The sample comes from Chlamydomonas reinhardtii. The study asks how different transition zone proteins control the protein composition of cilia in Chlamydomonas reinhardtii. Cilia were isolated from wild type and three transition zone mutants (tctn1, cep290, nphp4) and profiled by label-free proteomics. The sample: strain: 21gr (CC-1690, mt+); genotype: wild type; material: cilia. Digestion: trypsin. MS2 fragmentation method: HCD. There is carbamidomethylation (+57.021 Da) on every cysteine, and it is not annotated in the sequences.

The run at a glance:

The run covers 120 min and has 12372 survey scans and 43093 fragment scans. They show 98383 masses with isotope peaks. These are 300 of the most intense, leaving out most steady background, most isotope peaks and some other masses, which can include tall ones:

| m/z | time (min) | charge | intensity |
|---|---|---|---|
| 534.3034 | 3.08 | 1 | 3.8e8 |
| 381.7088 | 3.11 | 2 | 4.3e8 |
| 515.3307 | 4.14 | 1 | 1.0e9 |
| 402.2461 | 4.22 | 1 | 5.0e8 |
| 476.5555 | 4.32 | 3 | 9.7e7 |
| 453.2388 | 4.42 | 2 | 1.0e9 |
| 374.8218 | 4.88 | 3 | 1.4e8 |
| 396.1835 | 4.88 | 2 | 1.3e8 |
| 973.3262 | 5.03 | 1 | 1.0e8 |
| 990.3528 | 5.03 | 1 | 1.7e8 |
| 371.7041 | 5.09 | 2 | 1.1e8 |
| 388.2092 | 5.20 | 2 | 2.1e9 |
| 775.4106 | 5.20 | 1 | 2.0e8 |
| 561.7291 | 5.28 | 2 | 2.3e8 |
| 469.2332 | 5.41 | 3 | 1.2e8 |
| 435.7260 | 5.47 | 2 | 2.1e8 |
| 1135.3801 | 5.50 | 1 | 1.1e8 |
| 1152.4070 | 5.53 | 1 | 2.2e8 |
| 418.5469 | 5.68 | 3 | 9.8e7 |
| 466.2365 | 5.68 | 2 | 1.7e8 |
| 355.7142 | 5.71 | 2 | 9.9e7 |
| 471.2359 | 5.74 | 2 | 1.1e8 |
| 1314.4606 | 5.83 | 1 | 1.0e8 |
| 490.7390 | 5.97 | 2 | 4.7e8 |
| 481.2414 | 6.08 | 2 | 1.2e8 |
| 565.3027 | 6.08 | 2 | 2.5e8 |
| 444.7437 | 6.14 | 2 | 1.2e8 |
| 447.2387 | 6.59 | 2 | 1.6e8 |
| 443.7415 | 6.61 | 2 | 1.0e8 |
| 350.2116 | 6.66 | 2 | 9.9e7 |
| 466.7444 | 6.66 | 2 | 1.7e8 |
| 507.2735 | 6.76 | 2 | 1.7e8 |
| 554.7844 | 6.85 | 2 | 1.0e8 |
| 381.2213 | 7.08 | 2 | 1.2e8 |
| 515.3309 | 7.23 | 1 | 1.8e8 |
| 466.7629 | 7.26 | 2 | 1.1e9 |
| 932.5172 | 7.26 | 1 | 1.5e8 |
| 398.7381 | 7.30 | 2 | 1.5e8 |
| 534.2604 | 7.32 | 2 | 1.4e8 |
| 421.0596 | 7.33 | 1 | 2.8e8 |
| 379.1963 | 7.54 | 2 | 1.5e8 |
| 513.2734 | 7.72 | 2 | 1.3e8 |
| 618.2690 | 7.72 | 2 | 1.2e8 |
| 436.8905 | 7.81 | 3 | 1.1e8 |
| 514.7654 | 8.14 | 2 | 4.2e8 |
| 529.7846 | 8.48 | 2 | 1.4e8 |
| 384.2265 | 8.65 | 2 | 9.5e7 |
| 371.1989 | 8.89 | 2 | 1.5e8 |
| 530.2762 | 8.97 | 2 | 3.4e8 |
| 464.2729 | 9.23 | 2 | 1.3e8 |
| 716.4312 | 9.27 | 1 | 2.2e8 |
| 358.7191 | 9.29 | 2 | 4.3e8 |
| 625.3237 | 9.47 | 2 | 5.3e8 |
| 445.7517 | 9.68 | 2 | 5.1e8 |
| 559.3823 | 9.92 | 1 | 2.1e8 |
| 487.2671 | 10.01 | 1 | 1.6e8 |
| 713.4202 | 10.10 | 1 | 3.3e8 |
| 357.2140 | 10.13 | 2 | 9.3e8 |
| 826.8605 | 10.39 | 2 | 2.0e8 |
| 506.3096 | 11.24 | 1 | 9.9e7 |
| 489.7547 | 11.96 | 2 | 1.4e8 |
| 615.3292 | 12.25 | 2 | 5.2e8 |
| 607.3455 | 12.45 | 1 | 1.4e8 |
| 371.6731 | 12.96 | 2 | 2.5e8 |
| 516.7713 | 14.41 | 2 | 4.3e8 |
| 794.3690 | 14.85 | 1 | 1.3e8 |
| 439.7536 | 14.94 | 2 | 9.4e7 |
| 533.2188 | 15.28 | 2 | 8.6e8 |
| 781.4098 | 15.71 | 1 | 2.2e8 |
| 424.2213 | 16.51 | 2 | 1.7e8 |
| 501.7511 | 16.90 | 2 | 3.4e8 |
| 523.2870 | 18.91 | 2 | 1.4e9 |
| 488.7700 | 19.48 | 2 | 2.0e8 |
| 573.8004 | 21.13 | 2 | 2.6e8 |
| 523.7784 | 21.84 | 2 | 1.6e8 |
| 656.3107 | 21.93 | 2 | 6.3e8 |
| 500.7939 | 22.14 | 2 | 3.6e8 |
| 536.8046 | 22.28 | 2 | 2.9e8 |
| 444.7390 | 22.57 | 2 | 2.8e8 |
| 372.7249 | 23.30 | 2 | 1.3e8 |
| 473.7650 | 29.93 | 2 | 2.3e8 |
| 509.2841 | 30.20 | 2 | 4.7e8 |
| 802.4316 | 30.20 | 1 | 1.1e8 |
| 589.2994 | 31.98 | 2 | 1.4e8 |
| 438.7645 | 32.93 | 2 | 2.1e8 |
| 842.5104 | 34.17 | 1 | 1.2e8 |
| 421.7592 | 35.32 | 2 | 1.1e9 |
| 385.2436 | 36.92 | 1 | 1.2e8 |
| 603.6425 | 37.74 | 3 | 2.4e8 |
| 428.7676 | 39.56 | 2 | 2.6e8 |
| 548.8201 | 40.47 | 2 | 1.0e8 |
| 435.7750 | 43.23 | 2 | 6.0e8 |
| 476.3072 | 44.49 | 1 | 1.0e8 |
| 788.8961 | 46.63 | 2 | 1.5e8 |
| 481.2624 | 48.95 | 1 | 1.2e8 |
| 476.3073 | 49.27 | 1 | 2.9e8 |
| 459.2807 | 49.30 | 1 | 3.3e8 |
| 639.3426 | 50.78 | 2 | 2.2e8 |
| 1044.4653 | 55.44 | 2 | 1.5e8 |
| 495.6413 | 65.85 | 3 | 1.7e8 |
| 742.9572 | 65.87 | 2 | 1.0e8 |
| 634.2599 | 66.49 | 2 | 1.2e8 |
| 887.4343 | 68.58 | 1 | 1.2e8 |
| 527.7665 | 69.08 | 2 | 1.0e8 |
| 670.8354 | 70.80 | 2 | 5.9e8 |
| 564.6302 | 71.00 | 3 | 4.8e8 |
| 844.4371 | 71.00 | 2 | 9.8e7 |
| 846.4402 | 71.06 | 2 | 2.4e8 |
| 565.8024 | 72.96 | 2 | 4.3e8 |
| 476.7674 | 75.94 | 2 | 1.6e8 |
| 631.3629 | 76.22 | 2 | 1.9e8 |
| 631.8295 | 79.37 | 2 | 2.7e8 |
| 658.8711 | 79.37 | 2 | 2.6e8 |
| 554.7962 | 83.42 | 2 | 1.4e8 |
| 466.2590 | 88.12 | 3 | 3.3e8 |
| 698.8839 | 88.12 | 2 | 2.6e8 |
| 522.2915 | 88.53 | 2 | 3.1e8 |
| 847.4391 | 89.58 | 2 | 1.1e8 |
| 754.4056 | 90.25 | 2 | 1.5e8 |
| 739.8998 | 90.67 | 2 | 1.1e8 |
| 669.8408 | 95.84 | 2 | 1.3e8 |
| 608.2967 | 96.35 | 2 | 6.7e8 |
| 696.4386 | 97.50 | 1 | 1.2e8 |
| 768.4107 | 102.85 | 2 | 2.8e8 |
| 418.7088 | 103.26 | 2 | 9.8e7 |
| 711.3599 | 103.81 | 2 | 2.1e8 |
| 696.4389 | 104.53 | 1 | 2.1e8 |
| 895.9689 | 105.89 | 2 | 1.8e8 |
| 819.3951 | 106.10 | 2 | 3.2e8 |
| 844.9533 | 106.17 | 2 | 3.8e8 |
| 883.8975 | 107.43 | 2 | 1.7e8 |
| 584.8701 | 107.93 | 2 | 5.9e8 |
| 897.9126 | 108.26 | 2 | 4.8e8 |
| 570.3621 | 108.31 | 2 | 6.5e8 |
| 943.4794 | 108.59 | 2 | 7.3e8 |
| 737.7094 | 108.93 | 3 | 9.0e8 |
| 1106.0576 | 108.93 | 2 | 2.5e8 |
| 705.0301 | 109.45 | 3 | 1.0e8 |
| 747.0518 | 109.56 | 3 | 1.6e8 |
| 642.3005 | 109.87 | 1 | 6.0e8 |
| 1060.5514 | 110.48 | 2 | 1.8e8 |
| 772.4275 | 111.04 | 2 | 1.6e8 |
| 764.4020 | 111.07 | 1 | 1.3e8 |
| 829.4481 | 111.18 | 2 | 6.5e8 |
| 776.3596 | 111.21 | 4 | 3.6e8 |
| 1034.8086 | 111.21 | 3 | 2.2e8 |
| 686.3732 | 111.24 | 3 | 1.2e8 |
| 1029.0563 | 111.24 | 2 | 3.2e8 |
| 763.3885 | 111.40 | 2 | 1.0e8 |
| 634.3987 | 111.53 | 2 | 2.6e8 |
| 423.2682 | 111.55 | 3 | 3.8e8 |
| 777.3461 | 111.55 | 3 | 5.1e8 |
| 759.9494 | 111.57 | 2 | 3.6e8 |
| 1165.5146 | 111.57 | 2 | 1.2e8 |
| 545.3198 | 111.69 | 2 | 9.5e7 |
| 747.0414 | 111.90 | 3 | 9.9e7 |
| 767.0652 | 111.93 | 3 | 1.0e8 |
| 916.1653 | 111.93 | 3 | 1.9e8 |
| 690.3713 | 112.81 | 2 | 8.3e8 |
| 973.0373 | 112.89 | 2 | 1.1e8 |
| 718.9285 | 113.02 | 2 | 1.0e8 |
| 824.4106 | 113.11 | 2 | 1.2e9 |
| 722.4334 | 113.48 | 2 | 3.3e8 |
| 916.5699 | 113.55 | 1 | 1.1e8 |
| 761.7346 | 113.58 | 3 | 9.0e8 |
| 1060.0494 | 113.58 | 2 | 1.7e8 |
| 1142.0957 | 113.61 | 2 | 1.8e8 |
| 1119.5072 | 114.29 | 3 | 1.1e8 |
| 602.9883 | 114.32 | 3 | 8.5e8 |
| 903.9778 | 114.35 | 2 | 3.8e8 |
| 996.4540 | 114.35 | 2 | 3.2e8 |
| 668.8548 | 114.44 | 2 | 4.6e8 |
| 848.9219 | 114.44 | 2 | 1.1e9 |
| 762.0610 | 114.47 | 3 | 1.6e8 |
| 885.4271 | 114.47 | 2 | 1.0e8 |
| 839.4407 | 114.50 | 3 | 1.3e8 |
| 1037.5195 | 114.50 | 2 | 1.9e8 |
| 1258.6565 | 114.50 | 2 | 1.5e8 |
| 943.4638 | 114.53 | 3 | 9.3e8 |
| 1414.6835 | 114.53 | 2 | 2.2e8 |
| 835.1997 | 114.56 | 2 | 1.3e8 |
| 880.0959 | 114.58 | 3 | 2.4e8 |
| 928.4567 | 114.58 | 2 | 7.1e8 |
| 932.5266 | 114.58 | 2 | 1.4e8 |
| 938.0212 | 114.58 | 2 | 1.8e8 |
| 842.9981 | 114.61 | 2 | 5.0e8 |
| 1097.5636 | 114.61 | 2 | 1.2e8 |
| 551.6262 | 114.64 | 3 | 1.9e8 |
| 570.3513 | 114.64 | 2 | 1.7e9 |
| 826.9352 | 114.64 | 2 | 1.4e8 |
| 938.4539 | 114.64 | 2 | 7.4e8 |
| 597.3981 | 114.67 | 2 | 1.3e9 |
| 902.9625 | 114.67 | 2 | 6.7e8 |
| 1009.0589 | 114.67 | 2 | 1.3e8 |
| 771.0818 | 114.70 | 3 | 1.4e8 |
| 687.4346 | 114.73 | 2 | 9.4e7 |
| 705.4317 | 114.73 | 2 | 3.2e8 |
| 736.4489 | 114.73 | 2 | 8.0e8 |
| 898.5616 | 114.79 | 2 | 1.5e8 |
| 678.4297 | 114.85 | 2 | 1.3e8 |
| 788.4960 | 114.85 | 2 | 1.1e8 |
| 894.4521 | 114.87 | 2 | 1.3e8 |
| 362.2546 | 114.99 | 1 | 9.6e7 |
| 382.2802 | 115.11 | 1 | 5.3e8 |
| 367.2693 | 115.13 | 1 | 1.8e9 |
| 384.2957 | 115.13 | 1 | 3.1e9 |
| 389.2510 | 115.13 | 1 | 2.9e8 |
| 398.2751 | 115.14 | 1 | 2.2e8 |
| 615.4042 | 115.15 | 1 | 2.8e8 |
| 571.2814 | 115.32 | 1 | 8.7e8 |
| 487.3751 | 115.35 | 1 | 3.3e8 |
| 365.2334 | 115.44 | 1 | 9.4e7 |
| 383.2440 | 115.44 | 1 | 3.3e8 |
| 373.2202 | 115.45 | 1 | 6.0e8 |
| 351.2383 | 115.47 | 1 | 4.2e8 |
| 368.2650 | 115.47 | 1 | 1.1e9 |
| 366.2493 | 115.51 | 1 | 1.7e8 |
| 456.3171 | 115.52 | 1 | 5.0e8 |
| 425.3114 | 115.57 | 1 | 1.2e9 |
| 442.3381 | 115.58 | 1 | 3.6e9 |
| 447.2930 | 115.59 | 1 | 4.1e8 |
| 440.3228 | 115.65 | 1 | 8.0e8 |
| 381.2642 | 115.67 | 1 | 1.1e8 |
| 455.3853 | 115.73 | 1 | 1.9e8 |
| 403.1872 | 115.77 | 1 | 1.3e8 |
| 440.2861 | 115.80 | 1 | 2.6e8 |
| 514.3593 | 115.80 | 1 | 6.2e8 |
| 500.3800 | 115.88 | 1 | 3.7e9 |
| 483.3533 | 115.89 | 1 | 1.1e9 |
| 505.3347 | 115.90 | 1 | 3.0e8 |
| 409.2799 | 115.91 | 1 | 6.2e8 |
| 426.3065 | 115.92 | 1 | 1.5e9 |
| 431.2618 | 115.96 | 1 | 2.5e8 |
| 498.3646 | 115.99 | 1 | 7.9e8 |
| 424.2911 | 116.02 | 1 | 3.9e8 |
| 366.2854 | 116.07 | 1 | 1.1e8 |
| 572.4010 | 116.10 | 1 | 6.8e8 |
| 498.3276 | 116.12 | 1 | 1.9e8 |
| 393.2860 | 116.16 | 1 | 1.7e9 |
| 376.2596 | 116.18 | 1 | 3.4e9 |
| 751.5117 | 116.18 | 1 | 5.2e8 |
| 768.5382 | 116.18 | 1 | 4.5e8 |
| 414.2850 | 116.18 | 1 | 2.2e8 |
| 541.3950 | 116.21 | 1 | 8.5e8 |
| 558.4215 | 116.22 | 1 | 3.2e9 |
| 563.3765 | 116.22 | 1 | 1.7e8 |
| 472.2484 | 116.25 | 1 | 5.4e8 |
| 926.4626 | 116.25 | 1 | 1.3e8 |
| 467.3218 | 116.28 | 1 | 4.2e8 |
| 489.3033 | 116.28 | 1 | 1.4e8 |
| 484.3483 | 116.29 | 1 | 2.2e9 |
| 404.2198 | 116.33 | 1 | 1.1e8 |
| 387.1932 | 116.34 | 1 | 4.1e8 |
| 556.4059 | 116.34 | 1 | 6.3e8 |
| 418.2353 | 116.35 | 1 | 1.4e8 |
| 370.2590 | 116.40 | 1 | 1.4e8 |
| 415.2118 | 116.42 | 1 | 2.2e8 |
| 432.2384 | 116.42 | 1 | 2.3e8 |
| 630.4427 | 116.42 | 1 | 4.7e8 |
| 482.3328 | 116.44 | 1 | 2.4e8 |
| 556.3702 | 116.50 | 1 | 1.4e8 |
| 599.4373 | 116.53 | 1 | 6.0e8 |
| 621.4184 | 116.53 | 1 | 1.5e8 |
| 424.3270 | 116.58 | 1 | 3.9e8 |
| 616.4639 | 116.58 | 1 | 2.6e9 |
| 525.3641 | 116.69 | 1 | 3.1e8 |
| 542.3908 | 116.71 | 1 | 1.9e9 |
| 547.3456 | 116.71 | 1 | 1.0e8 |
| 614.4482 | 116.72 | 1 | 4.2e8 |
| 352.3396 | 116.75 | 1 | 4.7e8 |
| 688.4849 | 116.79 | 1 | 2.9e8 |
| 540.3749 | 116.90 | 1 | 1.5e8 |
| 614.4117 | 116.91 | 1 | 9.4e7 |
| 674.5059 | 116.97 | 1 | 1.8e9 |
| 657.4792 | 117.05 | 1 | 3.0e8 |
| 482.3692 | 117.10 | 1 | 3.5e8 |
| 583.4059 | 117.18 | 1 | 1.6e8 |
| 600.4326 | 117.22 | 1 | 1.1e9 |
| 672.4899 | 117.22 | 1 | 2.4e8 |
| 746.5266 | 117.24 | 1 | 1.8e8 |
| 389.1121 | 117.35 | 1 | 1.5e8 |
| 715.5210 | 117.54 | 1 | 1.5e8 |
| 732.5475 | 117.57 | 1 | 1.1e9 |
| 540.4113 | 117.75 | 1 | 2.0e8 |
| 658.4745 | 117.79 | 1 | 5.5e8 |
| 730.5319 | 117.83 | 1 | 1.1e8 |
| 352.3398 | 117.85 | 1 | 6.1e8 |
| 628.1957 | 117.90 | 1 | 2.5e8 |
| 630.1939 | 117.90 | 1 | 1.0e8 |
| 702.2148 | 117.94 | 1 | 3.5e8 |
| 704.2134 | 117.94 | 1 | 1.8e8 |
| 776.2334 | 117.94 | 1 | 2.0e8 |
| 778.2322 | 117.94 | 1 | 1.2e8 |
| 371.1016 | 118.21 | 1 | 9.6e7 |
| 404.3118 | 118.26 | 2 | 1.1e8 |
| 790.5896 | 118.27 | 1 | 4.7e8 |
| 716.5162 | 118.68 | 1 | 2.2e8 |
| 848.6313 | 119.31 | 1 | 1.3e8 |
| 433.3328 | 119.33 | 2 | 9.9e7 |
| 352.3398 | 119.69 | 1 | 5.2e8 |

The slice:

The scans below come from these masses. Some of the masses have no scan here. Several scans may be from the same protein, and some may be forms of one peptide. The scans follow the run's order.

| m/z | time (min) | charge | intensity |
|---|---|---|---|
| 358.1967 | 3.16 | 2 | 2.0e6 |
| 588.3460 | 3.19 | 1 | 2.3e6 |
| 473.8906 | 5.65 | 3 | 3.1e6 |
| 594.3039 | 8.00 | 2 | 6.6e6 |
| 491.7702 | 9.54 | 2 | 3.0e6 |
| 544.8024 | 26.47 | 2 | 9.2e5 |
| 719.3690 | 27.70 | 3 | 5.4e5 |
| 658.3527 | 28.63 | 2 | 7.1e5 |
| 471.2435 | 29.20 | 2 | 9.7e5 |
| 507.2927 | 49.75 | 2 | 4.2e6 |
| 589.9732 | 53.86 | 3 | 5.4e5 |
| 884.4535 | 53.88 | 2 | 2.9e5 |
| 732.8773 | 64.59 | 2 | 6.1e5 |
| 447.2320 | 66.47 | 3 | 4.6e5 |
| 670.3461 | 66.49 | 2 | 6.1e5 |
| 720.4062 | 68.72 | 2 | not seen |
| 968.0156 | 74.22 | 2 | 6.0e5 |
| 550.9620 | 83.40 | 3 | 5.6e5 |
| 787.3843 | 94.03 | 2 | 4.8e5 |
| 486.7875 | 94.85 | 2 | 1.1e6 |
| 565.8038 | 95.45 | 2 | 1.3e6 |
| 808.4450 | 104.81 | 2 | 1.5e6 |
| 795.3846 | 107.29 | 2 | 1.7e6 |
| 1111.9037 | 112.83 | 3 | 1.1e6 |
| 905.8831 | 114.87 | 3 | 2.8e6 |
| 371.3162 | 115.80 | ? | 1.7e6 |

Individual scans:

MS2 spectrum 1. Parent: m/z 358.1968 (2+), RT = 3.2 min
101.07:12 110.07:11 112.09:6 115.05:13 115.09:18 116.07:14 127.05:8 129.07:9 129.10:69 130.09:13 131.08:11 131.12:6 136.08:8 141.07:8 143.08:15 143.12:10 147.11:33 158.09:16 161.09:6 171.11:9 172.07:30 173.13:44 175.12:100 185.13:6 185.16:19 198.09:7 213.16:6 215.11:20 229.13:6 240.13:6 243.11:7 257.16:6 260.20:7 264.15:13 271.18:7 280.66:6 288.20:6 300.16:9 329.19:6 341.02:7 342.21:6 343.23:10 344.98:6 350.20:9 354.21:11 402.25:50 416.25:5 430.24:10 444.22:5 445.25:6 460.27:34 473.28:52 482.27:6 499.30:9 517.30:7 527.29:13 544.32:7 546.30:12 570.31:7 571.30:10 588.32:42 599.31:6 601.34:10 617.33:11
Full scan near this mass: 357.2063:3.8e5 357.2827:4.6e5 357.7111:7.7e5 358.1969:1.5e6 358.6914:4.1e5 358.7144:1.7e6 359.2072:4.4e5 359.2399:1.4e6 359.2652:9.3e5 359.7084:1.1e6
Leading candidate: GGGAAGGLR (prob. 0.99)
Fragment assignments: 175.12 [y1], 288.20 [y2], 402.25 [y4], 473.28 [y5], 544.32 [y6], 601.34 [y7], 115.05 [b2], 172.07 [b3], 243.11 [b4], 158.09 [y1-NH3], 271.18 [y2-NH3], 527.29 [y6-NH3], 264.15 [y6-NH3^2+], 215.11 [a4], 112.09 [imm(R-NH3)]

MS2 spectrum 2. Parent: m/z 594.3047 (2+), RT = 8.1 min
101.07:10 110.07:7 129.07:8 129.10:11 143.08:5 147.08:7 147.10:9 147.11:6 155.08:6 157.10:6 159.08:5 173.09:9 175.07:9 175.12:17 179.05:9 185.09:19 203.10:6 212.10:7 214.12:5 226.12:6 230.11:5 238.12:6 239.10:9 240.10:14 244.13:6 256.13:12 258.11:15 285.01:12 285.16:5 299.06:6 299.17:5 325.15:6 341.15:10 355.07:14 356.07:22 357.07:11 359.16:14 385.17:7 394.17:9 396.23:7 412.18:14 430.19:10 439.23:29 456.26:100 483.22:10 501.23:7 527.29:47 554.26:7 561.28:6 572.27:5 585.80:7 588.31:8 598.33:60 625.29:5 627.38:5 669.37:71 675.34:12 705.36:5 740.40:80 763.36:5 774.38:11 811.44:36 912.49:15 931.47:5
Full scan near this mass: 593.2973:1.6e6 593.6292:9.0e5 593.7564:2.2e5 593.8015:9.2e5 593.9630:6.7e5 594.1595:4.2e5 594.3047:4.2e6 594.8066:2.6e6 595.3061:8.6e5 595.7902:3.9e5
Leading candidate: SSTTAAAAAPPSR (prob. 0.99)
Fragment assignments: 175.12 [y1], 456.26 [y4], 527.29 [y5], 598.33 [y6], 669.37 [y7], 740.40 [y8], 811.44 [y9], 912.49 [y10], 175.07 [b2], 439.23 [y4-NH3], 258.11 [b3-H2O], 359.16 [b4-H2O], 430.19 [b5-H2O], 501.23 [b6-H2O], 572.27 [b7-H2O], 147.08 [a2], 585.80 [prec-NH3^2+], 143.08 [int(AA)], 155.08 [int(TA-H2O)], 157.10 [int(PS-CO)], 173.09 [int(TA)], 185.09 [int(PS)], 203.10 [int(TT)], 214.12 [int(AAA)], 226.12 [int(TAA-H2O)], 244.13 [int(TAA)], 285.16 [int(AAAA)]

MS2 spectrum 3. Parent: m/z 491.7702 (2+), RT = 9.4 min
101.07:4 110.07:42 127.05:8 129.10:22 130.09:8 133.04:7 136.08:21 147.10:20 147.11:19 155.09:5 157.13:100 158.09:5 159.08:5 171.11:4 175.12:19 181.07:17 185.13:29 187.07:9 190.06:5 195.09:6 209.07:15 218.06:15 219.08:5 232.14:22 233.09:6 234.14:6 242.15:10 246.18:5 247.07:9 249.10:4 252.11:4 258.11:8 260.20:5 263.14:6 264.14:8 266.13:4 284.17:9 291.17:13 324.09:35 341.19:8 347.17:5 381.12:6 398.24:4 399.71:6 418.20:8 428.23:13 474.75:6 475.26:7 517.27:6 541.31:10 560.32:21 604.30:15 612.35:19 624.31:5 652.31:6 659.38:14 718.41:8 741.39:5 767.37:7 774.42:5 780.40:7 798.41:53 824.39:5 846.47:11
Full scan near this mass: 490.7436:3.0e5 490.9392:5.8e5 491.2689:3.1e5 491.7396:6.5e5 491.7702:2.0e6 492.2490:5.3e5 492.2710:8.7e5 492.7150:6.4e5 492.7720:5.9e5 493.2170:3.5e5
Leading candidate: ALGEALSGHK (prob. 0.99)
Fragment assignments: 147.11 [y1], 284.17 [y2], 341.19 [y3], 428.23 [y4], 541.31 [y5], 612.35 [y6], 741.39 [y7], 798.41 [y8], 399.71 [y8^2+], 185.13 [b2], 242.15 [b3], 129.10 [y1-H2O], 130.09 [y1-NH3], 780.40 [y8-H2O], 157.13 [a2], 159.08 [int(GE-CO)], 171.11 [int(LG)], 187.07 [int(GE)], 195.09 [int(GH)], 258.11 [int(GEA)], 110.07 [imm(H)]

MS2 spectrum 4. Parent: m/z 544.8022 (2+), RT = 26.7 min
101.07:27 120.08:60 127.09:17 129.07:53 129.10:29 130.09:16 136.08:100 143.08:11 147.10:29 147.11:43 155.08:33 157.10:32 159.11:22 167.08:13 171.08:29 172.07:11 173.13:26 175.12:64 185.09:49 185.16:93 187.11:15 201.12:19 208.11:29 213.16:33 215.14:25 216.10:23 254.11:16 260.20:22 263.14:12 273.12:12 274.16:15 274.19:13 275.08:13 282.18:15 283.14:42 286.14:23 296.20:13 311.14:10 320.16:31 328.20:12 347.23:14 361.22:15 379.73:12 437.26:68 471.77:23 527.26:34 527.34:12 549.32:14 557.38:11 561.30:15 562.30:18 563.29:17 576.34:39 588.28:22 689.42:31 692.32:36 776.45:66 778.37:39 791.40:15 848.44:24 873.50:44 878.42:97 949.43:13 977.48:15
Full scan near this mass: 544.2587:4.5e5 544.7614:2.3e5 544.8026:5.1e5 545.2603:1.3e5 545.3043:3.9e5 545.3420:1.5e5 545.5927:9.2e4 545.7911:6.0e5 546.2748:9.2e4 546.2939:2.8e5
Leading candidate: GASPSLTQSIK (prob. 0.99)
Fragment assignments: 147.11 [y1], 260.20 [y2], 347.23 [y3], 576.34 [y5], 689.42 [y6], 776.45 [y7], 873.50 [y8], 437.26 [y8^2+], 129.07 [b2], 216.10 [b3], 129.10 [y1-H2O], 130.09 [y1-NH3], 379.73 [y7-H2O^2+], 471.77 [y9-H2O^2+], 101.07 [a2]

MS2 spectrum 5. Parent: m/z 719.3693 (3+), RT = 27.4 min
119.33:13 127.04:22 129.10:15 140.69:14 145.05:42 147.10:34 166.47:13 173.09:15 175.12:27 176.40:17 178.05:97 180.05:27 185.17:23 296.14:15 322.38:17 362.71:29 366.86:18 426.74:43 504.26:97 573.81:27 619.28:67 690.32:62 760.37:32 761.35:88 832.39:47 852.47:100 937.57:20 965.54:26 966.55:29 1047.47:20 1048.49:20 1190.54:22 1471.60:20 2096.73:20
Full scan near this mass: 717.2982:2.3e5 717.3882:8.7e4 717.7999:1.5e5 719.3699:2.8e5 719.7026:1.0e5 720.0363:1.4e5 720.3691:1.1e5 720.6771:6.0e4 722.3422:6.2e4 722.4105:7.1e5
Leading candidate: QRPVTAAAGIGSGSAAAAN[Deamidated]GGASGR (prob. 0.90)
Fragment assignments: 175.12 [y1], 504.26 [y6], 619.28 [y7], 690.32 [y8], 761.35 [y9], 832.39 [y10], 1047.47 [y13], 362.71 [b7^2+], 852.47 [b9], 426.74 [b9^2+], 965.54 [b10], 173.09 [int(TA)], 966.55 [b10 isotope]

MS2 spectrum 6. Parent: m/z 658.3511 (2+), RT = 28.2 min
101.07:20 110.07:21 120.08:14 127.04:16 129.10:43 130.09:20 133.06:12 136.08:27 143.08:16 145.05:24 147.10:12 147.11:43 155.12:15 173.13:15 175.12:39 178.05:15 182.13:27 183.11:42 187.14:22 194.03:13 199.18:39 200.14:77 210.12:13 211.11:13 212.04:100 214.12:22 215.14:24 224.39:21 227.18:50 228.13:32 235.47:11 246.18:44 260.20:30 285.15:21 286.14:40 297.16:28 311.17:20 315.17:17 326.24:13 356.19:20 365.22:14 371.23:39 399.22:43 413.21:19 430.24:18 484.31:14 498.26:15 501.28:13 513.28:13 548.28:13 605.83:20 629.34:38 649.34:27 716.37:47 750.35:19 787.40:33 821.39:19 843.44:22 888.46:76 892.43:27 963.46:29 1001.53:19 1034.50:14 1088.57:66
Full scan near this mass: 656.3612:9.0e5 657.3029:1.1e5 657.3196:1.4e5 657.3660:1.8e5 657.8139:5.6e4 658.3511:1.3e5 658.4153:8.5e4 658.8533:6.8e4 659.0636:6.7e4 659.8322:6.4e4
Leading candidate: QVSITASGAAPTGR (prob. 0.99)
Fragment assignments: 175.12 [y1], 430.24 [y4], 501.28 [y5], 629.34 [y7], 716.37 [y8], 787.40 [y9], 888.46 [y10], 1001.53 [y11], 1088.57 [y12], 228.13 [b2], 315.17 [b3], 413.21 [y4-NH3], 210.12 [b2-H2O], 211.11 [b2-NH3], 297.16 [b3-H2O], 101.07 [a1], 200.14 [a2], 649.34 [prec-H2O^2+]

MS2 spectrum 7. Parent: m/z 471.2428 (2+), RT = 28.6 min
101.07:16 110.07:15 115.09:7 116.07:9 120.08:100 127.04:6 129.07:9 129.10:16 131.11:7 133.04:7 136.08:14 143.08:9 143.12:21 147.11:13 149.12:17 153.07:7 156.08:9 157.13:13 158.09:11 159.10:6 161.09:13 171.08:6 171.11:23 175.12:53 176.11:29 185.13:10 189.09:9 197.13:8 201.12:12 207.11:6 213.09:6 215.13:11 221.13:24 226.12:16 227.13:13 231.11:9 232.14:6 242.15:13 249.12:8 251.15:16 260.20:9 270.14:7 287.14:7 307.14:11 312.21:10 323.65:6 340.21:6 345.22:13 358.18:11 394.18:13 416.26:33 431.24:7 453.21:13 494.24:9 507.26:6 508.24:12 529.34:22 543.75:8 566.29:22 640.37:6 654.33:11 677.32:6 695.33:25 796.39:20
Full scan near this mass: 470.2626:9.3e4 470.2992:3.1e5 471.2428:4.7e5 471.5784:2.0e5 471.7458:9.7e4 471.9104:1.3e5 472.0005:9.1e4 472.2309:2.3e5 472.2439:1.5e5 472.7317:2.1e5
Leading candidate: TSVFLSCK (prob. 0.99)
Fragment assignments: 147.11 [y1], 307.14 [y2], 394.18 [y3], 507.26 [y4], 654.33 [y5], 189.09 [b2], 129.10 [y1-H2O], 171.08 [b2-H2O], 270.14 [b3-H2O], 161.09 [a2], 120.08 [imm(F)], 133.04 [imm(C(cam))]

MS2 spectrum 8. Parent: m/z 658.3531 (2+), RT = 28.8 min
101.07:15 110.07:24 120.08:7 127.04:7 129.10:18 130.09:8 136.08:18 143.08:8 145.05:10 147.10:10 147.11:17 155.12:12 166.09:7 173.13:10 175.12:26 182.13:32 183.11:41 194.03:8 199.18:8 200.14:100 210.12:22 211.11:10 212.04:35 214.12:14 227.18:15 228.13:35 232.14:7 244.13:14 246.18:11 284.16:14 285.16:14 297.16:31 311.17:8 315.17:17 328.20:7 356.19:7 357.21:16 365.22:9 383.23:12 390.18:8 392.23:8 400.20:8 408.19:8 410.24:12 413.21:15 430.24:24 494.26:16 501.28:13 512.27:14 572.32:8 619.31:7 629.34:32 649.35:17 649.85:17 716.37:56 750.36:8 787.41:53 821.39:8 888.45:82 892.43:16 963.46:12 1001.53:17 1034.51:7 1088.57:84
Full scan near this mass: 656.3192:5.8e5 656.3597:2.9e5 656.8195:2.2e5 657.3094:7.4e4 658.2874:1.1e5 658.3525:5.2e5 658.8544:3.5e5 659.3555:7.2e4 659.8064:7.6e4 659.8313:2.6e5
Same precursor as scan 6. The peaks in common include scan 6's y4, y5, y7, y8, y9, y10, y11 and y12.
Leading candidate: QVSITASGAAPTGR (prob. 0.99)
Fragment assignments: 175.12 [y1], 232.14 [y2], 430.24 [y4], 501.28 [y5], 572.32 [y6], 629.34 [y7], 716.37 [y8], 787.41 [y9], 888.45 [y10], 1001.53 [y11], 1088.57 [y12], 228.13 [b2], 315.17 [b3], 413.21 [y4-NH3], 210.12 [b2-H2O], 211.11 [b2-NH3], 297.16 [b3-H2O], 410.24 [b4-H2O], 512.27 [b5-NH3], 101.07 [a1], 200.14 [a2], 649.35 [prec-H2O^2+], 143.08 [int(AA)], 649.85 [prec-H2O^2+ isotope]

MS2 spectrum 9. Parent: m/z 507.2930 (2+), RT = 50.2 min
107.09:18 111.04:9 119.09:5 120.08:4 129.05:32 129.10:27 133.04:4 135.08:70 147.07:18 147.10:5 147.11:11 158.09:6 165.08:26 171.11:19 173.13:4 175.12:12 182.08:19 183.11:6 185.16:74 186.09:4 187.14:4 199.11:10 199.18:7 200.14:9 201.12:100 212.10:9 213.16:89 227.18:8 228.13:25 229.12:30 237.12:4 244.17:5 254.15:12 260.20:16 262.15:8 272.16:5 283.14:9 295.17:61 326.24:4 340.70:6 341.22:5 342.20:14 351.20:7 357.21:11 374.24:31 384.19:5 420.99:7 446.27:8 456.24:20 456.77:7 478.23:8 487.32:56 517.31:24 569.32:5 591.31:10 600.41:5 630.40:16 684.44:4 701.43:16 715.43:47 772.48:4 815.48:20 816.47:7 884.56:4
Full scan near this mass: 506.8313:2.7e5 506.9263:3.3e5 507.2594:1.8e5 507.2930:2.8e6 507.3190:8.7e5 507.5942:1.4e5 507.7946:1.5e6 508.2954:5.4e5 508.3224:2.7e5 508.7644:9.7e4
Leading candidate: TPNALASALR (prob. 0.90)
Fragment assignments: 175.12 [y1], 446.27 [y4], 517.31 [y5], 630.40 [y6], 701.43 [y7], 815.48 [y8], 456.77 [y9^2+], 199.11 [b2], 384.19 [b4], 158.09 [y1-NH3], 171.11 [a2]

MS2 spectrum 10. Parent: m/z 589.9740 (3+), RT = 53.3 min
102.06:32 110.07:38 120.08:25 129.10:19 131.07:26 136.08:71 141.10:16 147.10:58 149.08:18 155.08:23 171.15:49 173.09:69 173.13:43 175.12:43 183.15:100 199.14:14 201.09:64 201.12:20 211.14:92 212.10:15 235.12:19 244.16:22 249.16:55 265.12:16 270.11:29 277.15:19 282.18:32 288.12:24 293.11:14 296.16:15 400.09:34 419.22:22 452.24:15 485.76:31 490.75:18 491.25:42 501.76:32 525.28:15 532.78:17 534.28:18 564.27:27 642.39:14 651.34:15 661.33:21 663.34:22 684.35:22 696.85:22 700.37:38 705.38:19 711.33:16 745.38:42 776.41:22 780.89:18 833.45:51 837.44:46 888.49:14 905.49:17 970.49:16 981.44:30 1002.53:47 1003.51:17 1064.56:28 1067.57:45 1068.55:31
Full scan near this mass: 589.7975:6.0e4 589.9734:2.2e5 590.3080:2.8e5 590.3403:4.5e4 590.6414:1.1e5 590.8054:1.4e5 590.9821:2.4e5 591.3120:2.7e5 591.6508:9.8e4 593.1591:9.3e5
Leading candidate: AESLASAAPHGIVGSTSGR (prob. 0.99)
Fragment assignments: 175.12 [y1], 564.27 [y6], 663.34 [y7], 833.45 [y9], 485.76 [y10^2+], 1067.57 [y11], 534.28 [y11^2+], 684.35 [y15^2+], 201.09 [b2], 288.12 [b3], 525.28 [y11-H2O^2+], 270.11 [b3-H2O], 173.09 [a2], 102.06 [imm(E)], 110.07 [imm(H)]

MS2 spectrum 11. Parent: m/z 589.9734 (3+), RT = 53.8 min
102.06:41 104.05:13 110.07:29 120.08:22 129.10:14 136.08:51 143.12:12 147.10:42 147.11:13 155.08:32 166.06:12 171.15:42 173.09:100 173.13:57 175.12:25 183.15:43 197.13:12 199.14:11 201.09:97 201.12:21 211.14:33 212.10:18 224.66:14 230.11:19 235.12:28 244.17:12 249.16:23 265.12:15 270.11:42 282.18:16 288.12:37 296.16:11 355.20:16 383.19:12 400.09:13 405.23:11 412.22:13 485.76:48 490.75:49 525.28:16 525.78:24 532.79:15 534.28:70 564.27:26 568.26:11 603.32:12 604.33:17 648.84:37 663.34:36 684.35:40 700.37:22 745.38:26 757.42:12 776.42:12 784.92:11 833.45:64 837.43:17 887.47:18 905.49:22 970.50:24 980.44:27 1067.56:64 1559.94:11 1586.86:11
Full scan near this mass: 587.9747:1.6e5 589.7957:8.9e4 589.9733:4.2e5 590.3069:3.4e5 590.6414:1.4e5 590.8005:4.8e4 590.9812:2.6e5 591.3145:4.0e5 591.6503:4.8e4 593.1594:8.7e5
The same precursor as scan 10. Recurring here: scan 10's y1, y6, y7, y9, y10^2+, y11, y11^2+ and y15^2+.
Leading candidate: AESLASAAPHGIVGSTSGR (prob. 0.99)
Fragment assignments: 175.12 [y1], 564.27 [y6], 663.34 [y7], 776.42 [y8], 833.45 [y9], 970.50 [y10], 485.76 [y10^2+], 1067.56 [y11], 534.28 [y11^2+], 648.84 [y14^2+], 684.35 [y15^2+], 201.09 [b2], 288.12 [b3], 525.28 [y11-H2O^2+], 270.11 [b3-H2O], 383.19 [b4-H2O], 173.09 [a2], 173.13 [int(SL-CO)], 201.12 [int(SL)], 212.10 [int(ASA-H2O)], 230.11 [int(ASA)], 235.12 [int(PH)], 102.06 [imm(E)], 110.07 [imm(H)]

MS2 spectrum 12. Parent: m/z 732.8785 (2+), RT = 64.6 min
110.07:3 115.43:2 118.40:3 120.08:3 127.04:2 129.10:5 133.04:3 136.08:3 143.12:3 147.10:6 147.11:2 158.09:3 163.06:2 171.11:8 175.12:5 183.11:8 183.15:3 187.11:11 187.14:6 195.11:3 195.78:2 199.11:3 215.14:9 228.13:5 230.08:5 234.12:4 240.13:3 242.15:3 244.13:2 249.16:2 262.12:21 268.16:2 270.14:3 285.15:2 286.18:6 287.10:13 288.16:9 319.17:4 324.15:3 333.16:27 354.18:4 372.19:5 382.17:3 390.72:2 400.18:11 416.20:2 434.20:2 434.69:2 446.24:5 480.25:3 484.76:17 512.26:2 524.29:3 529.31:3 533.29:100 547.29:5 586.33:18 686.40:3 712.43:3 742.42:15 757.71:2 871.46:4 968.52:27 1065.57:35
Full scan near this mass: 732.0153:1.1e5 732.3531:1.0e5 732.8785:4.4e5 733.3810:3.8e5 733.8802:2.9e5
Leading candidate: LGGGDPPEGVGPLGSR (prob. 0.99)
Fragment assignments: 175.12 [y1], 319.17 [y3], 529.31 [y5], 586.33 [y6], 742.42 [y8], 871.46 [y9], 968.52 [y10], 484.76 [y10^2+], 1065.57 [y11], 533.29 [y11^2+], 171.11 [b2], 228.13 [b3], 285.15 [b4], 400.18 [b5], 158.09 [y1-NH3], 524.29 [y11-H2O^2+], 382.17 [b5-H2O], 143.12 [a2], 372.19 [a5], 195.11 [int(PP)], 230.08 [int(GGD)], 268.16 [int(GPL)], 287.10 [int(GGGD)], 324.15 [int(PPE)], 480.25 [int(PPEGV)]

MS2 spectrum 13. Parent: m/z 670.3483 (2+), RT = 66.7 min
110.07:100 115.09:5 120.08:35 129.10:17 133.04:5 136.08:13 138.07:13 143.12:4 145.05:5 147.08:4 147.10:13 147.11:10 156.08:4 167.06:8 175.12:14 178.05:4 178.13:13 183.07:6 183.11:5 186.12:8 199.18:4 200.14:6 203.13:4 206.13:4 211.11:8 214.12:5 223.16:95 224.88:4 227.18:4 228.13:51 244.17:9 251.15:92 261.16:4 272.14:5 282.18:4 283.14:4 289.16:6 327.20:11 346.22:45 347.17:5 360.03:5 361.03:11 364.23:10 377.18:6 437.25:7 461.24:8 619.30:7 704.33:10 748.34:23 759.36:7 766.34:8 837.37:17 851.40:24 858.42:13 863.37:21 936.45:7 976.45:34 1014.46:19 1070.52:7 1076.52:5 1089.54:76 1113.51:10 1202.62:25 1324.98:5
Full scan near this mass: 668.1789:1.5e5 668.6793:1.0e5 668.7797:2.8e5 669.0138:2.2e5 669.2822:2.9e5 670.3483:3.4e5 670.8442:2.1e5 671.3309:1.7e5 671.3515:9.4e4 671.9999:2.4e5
Leading candidate: HLLLDECGLGGR (prob. 0.90)
Fragment assignments: 175.12 [y1], 289.16 [y3], 619.30 [y6], 748.34 [y7], 863.37 [y8], 976.45 [y9], 1089.54 [y10], 1202.62 [y11], 251.15 [b2], 364.23 [b3], 272.14 [y3-NH3], 346.22 [b3-H2O], 223.16 [a2], 199.18 [int(LL-CO)], 227.18 [int(LL)], 110.07 [imm(H)], 133.04 [imm(C(cam))]
Probable co-eluting peptide: INVYFNEATGGR [z=2] - 228.13 [b2], 327.20 [b3], 461.24 [y5], 704.33 [y7], 851.40 [y8], 1014.46 [y9]

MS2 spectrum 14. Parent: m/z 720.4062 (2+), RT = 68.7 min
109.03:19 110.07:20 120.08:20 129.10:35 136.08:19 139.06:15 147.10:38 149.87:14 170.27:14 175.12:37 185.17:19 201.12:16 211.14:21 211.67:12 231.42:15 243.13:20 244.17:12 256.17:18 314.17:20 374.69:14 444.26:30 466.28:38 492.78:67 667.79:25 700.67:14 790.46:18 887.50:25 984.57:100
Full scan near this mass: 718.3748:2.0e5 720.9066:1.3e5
Leading candidate: AALEAPPPQVPPPR (prob. 0.90)
Fragment assignments: 175.12 [y1], 466.28 [y4], 790.46 [y7], 887.50 [y8], 444.26 [y8^2+], 984.57 [y9], 492.78 [y9^2+], 256.17 [b3], 243.13 [int(LE)], 314.17 [int(ALE)]

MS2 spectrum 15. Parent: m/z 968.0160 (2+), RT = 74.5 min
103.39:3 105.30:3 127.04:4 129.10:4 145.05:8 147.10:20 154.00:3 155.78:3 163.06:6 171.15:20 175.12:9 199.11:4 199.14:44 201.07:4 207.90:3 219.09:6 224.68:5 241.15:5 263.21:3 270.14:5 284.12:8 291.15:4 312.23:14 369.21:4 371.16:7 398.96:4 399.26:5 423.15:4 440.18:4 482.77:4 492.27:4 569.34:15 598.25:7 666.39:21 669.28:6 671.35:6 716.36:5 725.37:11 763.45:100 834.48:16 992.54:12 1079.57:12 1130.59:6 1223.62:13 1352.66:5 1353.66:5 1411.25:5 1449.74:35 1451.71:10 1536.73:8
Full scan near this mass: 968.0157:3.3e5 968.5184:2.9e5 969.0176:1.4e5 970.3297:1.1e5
Leading candidate: VVLSSPEGSSGTAPPPPVTR (prob. 0.99)
Fragment assignments: 175.12 [y1], 569.34 [y5], 666.39 [y6], 763.45 [y7], 834.48 [y8], 992.54 [y10], 1079.57 [y11], 1223.62 [y13], 1352.66 [y14], 1449.74 [y15], 725.37 [y15^2+], 199.14 [b2], 312.23 [b3], 399.26 [b4], 716.36 [y15-H2O^2+], 171.15 [a2], 270.14 [int(TAP)], 284.12 [int(PEG)], 371.16 [int(SPEG)], 1353.66 [y14 isotope]

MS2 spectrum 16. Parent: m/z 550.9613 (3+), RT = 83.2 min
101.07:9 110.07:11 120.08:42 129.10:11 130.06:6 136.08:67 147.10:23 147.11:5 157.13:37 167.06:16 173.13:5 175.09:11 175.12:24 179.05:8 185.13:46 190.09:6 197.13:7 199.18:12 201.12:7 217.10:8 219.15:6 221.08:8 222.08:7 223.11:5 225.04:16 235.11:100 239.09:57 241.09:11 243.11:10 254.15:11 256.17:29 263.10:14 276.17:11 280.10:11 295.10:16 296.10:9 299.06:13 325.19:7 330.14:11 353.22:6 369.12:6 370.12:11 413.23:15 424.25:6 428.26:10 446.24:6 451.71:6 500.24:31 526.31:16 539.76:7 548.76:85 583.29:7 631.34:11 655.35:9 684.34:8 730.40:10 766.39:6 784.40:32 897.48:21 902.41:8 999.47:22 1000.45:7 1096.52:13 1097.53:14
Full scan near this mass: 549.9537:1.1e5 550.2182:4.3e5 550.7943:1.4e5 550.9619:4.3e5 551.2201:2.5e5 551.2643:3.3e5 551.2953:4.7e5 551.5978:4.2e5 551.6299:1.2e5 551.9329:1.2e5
Leading candidate: LAALSVPPSMTHAAER (prob. 0.99)
Fragment assignments: 175.12 [y1], 446.24 [y4], 583.29 [y5], 684.34 [y6], 902.41 [y8], 451.71 [y8^2+], 999.47 [y9], 500.24 [y9^2+], 1096.52 [y10], 548.76 [y10^2+], 185.13 [b2], 256.17 [b3], 539.76 [y10-H2O^2+], 157.13 [a2], 110.07 [imm(H)], 1097.53 [y10 isotope]

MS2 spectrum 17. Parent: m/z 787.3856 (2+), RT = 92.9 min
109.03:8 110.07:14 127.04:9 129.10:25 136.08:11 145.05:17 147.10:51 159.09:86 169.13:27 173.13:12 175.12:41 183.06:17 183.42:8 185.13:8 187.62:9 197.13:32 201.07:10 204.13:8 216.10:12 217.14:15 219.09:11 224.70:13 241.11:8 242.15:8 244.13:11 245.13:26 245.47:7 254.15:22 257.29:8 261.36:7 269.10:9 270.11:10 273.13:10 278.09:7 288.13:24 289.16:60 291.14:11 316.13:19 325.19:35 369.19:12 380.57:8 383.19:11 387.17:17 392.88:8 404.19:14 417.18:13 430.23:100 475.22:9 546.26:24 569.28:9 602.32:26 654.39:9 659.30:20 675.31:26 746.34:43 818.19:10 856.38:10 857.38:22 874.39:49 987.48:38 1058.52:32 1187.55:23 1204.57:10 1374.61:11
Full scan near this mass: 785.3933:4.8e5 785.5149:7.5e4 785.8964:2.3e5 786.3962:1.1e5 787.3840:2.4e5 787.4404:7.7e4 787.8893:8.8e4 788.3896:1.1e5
Leading candidate: VTWEALQAEAADNR (prob. 0.99)
Fragment assignments: 175.12 [y1], 289.16 [y2], 404.19 [y3], 475.22 [y4], 546.26 [y5], 675.31 [y6], 746.34 [y7], 874.39 [y8], 987.48 [y9], 1058.52 [y10], 1187.55 [y11], 387.17 [y3-NH3], 856.38 [y8-H2O], 857.38 [y8-NH3], 369.19 [b3-H2O], 569.28 [b5-H2O], 173.13 [a2], 185.13 [int(AL)], 242.15 [int(LQ)], 288.13 [int(TW)], 316.13 [int(WE)], 417.18 [int(TWE)], 159.09 [imm(W)]

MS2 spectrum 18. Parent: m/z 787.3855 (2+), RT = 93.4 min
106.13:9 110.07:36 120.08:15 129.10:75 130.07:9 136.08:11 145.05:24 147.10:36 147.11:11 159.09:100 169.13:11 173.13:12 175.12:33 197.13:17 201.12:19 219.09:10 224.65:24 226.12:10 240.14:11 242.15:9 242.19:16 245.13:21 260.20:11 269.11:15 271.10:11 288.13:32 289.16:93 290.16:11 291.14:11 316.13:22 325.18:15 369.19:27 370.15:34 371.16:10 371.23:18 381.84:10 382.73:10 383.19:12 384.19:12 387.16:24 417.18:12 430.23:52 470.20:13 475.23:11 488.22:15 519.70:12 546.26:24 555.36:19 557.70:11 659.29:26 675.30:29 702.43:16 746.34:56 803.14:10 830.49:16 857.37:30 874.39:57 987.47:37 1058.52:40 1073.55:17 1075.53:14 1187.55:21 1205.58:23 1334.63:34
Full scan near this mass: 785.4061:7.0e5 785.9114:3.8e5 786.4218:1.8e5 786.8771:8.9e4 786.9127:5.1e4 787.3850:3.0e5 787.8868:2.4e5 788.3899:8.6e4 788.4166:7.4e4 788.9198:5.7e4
The same precursor as scan 17. Recurring here: that scan's y4, y5, y6, y7, y8, y9, y10 and y11.
Leading candidate: VTWEALQAEAADNR (prob. 0.99)
Fragment assignments: 175.12 [y1], 289.16 [y2], 475.23 [y4], 546.26 [y5], 675.30 [y6], 746.34 [y7], 874.39 [y8], 987.47 [y9], 1058.52 [y10], 1187.55 [y11], 201.12 [b2], 387.16 [y3-NH3], 857.37 [y8-NH3], 369.19 [b3-H2O], 173.13 [a2], 242.15 [int(LQ)], 288.13 [int(TW)], 316.13 [int(WE)], 159.09 [imm(W)]

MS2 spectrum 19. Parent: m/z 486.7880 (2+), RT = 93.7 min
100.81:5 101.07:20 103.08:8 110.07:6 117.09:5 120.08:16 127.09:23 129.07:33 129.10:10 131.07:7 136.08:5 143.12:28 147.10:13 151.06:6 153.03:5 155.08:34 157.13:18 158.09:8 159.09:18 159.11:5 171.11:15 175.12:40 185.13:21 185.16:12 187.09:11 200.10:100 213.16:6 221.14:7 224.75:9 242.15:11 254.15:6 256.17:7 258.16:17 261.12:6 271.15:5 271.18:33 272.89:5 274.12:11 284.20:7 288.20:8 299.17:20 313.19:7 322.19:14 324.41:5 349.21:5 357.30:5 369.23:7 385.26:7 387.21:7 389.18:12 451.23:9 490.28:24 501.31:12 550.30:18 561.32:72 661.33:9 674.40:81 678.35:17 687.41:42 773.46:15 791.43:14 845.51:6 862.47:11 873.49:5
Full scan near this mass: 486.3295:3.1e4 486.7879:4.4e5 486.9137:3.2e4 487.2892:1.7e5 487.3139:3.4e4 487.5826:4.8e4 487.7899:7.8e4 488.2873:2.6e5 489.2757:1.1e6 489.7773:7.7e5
Leading candidate: GAAVIAAMLR (prob. 0.99)
Fragment assignments: 175.12 [y1], 288.20 [y2], 490.28 [y4], 561.32 [y5], 674.40 [y6], 129.07 [b2], 200.10 [b3], 299.17 [b4], 158.09 [y1-NH3], 271.18 [y2-NH3], 101.07 [a2], 143.12 [int(AV-CO)], 157.13 [int(IA-CO)], 171.11 [int(AV)], 185.13 [int(IA)], 185.16 [int(VI-CO)], 213.16 [int(VI)], 242.15 [int(AAV)], 256.17 [int(IAA)], 274.12 [int(AAM)], 284.20 [int(AVI)], 387.21 [int(IAAM)]

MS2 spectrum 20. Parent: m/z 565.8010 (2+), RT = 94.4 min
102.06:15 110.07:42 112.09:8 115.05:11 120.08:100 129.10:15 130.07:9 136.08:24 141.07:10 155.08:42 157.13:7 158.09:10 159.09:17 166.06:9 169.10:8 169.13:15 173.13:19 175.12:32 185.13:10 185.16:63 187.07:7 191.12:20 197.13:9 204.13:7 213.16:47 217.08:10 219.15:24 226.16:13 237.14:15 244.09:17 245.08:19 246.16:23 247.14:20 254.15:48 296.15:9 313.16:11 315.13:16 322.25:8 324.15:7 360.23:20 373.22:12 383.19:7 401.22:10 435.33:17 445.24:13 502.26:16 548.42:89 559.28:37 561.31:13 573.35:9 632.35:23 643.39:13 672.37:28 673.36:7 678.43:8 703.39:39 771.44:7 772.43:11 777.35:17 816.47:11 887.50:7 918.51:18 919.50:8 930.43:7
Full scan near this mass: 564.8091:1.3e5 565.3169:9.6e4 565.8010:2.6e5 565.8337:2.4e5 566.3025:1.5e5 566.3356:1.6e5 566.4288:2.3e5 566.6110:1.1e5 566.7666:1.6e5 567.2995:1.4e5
Leading candidate: GGEALAAALMAR (prob. 0.90)
Fragment assignments: 175.12 [y1], 246.16 [y2], 561.31 [y5], 632.35 [y6], 703.39 [y7], 816.47 [y8], 887.50 [y9], 115.05 [b2], 244.09 [b3], 315.13 [b4], 158.09 [y1-NH3], 102.06 [imm(E)], 112.09 [imm(R-NH3)]

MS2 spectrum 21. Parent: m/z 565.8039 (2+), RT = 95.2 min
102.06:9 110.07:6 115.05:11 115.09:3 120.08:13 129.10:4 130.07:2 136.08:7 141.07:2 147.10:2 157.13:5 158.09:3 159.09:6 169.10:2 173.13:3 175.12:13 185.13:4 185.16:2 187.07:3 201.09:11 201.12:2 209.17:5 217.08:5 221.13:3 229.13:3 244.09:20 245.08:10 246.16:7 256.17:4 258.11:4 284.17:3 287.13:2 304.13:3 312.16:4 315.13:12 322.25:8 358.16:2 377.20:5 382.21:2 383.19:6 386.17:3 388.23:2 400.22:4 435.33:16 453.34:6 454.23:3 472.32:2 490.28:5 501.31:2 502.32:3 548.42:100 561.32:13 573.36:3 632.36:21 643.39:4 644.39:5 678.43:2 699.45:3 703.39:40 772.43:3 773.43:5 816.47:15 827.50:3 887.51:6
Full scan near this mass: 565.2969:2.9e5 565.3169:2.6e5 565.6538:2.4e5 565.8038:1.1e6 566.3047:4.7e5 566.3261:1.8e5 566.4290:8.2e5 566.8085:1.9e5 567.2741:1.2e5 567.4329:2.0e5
Same precursor as scan 20. Shared peaks include scan 20's b4, y1, y2, y5, y6, y7, y8 and y9.
Leading candidate: GGEALAAALMAR (prob. 0.99)
Fragment assignments: 175.12 [y1], 246.16 [y2], 377.20 [y3], 490.28 [y4], 561.32 [y5], 632.36 [y6], 703.39 [y7], 816.47 [y8], 887.51 [y9], 115.05 [b2], 244.09 [b3], 315.13 [b4], 158.09 [y1-NH3], 229.13 [y2-NH3], 287.13 [a4], 256.17 [int(ALA)], 258.11 [int(GEA)], 102.06 [imm(E)]

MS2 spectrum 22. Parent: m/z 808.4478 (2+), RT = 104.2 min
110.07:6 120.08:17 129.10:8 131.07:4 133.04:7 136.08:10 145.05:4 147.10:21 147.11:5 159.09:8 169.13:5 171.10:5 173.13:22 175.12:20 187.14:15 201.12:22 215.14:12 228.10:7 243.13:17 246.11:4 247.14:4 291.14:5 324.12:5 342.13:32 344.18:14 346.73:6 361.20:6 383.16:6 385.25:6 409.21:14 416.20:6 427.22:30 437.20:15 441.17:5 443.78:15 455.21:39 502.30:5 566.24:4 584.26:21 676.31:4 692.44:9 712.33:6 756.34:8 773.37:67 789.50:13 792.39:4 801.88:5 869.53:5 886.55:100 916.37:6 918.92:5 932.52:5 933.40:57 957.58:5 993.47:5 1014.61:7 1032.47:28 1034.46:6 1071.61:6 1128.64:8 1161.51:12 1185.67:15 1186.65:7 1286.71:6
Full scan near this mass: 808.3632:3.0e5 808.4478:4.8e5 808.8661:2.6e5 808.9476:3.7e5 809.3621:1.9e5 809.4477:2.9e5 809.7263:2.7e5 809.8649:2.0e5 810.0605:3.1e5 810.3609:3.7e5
Leading candidate: SLETGGGGAPPPPLPLR (prob. 0.99)
Fragment assignments: 175.12 [y1], 385.25 [y3], 692.44 [y6], 789.50 [y7], 886.55 [y8], 443.78 [y8^2+], 957.58 [y9], 1014.61 [y10], 1071.61 [y11], 1128.64 [y12], 1185.67 [y13], 1286.71 [y14], 201.12 [b2], 869.53 [y8-NH3], 712.33 [b9-H2O], 173.13 [a2], 344.18 [int(LET)], 502.30 [int(PPPPL)]

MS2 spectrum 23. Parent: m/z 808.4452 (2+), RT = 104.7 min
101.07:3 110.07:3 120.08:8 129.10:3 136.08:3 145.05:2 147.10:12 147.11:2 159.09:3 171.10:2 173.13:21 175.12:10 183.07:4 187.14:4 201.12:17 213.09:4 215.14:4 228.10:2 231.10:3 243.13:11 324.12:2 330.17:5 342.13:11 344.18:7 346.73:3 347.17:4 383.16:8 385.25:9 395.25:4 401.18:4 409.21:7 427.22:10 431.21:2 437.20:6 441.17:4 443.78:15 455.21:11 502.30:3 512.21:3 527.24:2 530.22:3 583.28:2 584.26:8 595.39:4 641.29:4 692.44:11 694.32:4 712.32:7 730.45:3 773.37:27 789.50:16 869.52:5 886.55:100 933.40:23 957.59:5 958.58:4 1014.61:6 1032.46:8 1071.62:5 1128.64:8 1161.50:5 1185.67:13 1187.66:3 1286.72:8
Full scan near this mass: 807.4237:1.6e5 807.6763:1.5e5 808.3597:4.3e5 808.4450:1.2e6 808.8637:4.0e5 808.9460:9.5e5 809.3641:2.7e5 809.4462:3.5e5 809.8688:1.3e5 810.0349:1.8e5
Same precursor as scan 22. Recurring here: scan 22's y8, y8^2+, y9, y10, y11, y12, y13 and y14.
Leading candidate: SLETGGGGAPPPPLPLR (prob. 0.99)
Fragment assignments: 175.12 [y1], 385.25 [y3], 595.39 [y5], 692.44 [y6], 789.50 [y7], 886.55 [y8], 443.78 [y8^2+], 957.59 [y9], 1014.61 [y10], 1071.62 [y11], 1128.64 [y12], 1185.67 [y13], 1286.72 [y14], 201.12 [b2], 330.17 [b3], 431.21 [b4], 869.52 [y8-NH3], 527.24 [b6-H2O], 584.26 [b7-H2O], 641.29 [b8-H2O], 712.32 [b9-H2O], 173.13 [a2], 213.09 [int(ET-H2O)], 215.14 [int(LE-CO)], 231.10 [int(ET)], 243.13 [int(LE)], 344.18 [int(LET)], 502.30 [int(PPPPL)]

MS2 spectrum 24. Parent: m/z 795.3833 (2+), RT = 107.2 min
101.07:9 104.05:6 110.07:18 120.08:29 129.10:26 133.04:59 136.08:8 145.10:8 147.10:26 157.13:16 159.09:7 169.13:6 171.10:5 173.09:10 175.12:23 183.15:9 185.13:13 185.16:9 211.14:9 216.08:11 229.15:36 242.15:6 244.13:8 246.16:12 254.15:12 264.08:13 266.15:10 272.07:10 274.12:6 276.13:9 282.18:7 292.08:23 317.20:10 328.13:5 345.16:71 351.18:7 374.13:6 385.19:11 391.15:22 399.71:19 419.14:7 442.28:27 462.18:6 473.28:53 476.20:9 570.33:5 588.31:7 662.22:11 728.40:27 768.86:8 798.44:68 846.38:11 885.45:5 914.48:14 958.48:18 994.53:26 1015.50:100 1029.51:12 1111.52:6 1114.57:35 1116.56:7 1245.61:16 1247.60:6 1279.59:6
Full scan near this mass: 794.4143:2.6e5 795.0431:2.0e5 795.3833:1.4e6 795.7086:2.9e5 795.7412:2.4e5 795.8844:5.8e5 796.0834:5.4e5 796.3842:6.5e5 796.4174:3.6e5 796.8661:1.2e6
Leading candidate: ALCMVGCPLDGVAAR (prob. 0.99)
Fragment assignments: 175.12 [y1], 246.16 [y2], 317.20 [y3], 473.28 [y5], 588.31 [y6], 798.44 [y8], 958.48 [y9], 1015.50 [y10], 1114.57 [y11], 1245.61 [y12], 185.13 [b2], 345.16 [b3], 476.20 [b4], 157.13 [a2], 183.15 [int(PL-CO)], 211.14 [int(PL)], 242.15 [int(VAA)], 264.08 [int(CM-CO)], 274.12 [int(LC)], 292.08 [int(CM)], 391.15 [int(CMV)], 104.05 [imm(M)], 133.04 [imm(C(cam))]

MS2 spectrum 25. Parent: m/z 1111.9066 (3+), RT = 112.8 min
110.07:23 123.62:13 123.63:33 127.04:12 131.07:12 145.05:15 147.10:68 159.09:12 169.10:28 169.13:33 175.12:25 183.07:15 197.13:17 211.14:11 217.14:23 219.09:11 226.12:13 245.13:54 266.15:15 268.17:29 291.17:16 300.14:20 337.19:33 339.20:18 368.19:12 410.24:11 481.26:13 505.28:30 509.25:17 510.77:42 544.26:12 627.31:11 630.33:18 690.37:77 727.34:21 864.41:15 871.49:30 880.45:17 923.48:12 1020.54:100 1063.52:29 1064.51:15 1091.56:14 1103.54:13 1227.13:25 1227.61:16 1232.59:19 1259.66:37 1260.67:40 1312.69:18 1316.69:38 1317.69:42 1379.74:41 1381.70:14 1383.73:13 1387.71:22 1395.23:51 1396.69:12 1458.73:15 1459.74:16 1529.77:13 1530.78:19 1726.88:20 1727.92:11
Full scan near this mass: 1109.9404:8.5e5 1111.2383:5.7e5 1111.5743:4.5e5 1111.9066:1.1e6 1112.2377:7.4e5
Leading candidate: LMMPAPPAAPGSSGAAAQPVAAAGPAAPPALAHGAMR picked at isotope +2 (prob. 0.85); or LMMPAPPAAPGSSGAAAQ[Deamidated]PVAAAGPAAPPALAHGAMR picked at isotope +1 (prob. 0.05)
Fragment assignments (best match): 175.12 [y1], 923.48 [y9], 1020.54 [y10], 510.77 [y10^2+], 1091.56 [y11], 1259.66 [y13], 630.33 [y13^2+], 1316.69 [y14], 1387.71 [y15], 1529.77 [y17], 245.13 [b2], 544.26 [b5], 880.45 [b9], 1103.54 [b12-H2O], 217.14 [a2], 226.12 [int(APG)], 266.15 [int(PAP)], 268.17 [int(PVA)], 300.14 [int(MPA)], 337.19 [int(APPA)], 339.20 [int(PVAA)], 368.19 [int(AAQP)], 410.24 [int(PVAAA)], 505.28 [int(PAPPAA)], 110.07 [imm(H)], 1260.67 [y13 isotope], 1317.69 [y14 isotope], 1530.78 [y17 isotope]

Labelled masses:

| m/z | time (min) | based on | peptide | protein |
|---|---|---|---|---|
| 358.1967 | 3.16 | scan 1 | GGGAAGGLR | Uncharacterized protein (A0A2K3E663) |
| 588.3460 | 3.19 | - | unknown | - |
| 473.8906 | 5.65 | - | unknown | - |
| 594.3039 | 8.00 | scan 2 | SSTTAAAAAPPSR | Uncharacterized protein (A0A2K3E663) |
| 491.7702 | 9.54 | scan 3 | ALGEALSGHK | Uncharacterized protein (A0A2K3E663) |
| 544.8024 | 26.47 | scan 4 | GASPSLTQSIK | Uncharacterized protein (A0A2K3E663) |
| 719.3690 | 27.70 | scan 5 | QRPVTAAAGIGSGSAAAAN[Deamidated]GGASGR | Uncharacterized protein (A0A2K3E663) |
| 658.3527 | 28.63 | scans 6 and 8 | QVSITASGAAPTGR | Uncharacterized protein (A0A2K3E663) |
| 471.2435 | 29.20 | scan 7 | TSVFLSCK | Uncharacterized protein (A0A2K3E663) |
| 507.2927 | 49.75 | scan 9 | TPNALASALR | Uncharacterized protein (A0A2K3E663) |
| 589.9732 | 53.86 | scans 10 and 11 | AESLASAAPHGIVGSTSGR | Uncharacterized protein (A0A2K3E663) |
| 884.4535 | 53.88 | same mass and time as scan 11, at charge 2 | AESLASAAPHGIVGSTSGR | Uncharacterized protein (A0A2K3E663) |
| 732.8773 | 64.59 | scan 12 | LGGGDPPEGVGPLGSR | Uncharacterized protein (A0A2K3E663) |
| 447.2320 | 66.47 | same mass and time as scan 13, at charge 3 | HLLLDECGLGGR | Uncharacterized protein (A0A2K3E663) |
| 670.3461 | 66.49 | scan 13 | HLLLDECGLGGR | Uncharacterized protein (A0A2K3E663) |
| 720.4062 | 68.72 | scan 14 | AALEAPPPQVPPPR | Uncharacterized protein (A0A2K3E663) |
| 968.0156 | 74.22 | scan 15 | VVLSSPEGSSGTAPPPPVTR | Uncharacterized protein (A0A2K3E663) |
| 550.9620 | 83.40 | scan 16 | LAALSVPPSMTHAAER | Uncharacterized protein (A0A2K3E663) |
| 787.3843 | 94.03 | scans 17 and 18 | VTWEALQAEAADNR | Uncharacterized protein (A0A2K3E663) |
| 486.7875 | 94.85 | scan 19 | GAAVIAAMLR | Uncharacterized protein (A0A2K3E663) |
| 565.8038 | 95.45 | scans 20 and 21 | GGEALAAALMAR | Uncharacterized protein (A0A2K3E663) |
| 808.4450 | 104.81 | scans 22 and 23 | SLETGGGGAPPPPLPLR | Uncharacterized protein (A0A2K3E663) |
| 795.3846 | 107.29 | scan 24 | ALCMVGCPLDGVAAR | Uncharacterized protein (A0A2K3E663) |
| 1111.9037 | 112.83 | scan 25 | LMMPAPPAAPGSSGAAAQPVAAAGPAAPPALAHGAMR picked at isotope +2 | Uncharacterized protein (A0A2K3E663) |
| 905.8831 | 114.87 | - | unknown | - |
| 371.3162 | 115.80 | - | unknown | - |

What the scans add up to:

- Scans 1, 2, 3, 4, 5, 6, 7, 8, 9, 10, 11, 12, 13, 14, 15, 16, 17, 18, 19, 20, 21, 22, 23, 24 and 25: 20 peptides of Uncharacterized protein (CHLRE_01g022750v5, A0A2K3E663). These scans cover residues 282-313, 341-348, 557-566, 658-667, 705-721, 881-900, 995-1003, 1134-1145, 1251-1287, 1351-1364, 1497-1510, 1513-1526, 1728-1742, 1759-1784, 1828-1839, 1869-1884, 2129-2153 and 2204-2214 of its 2577 residues.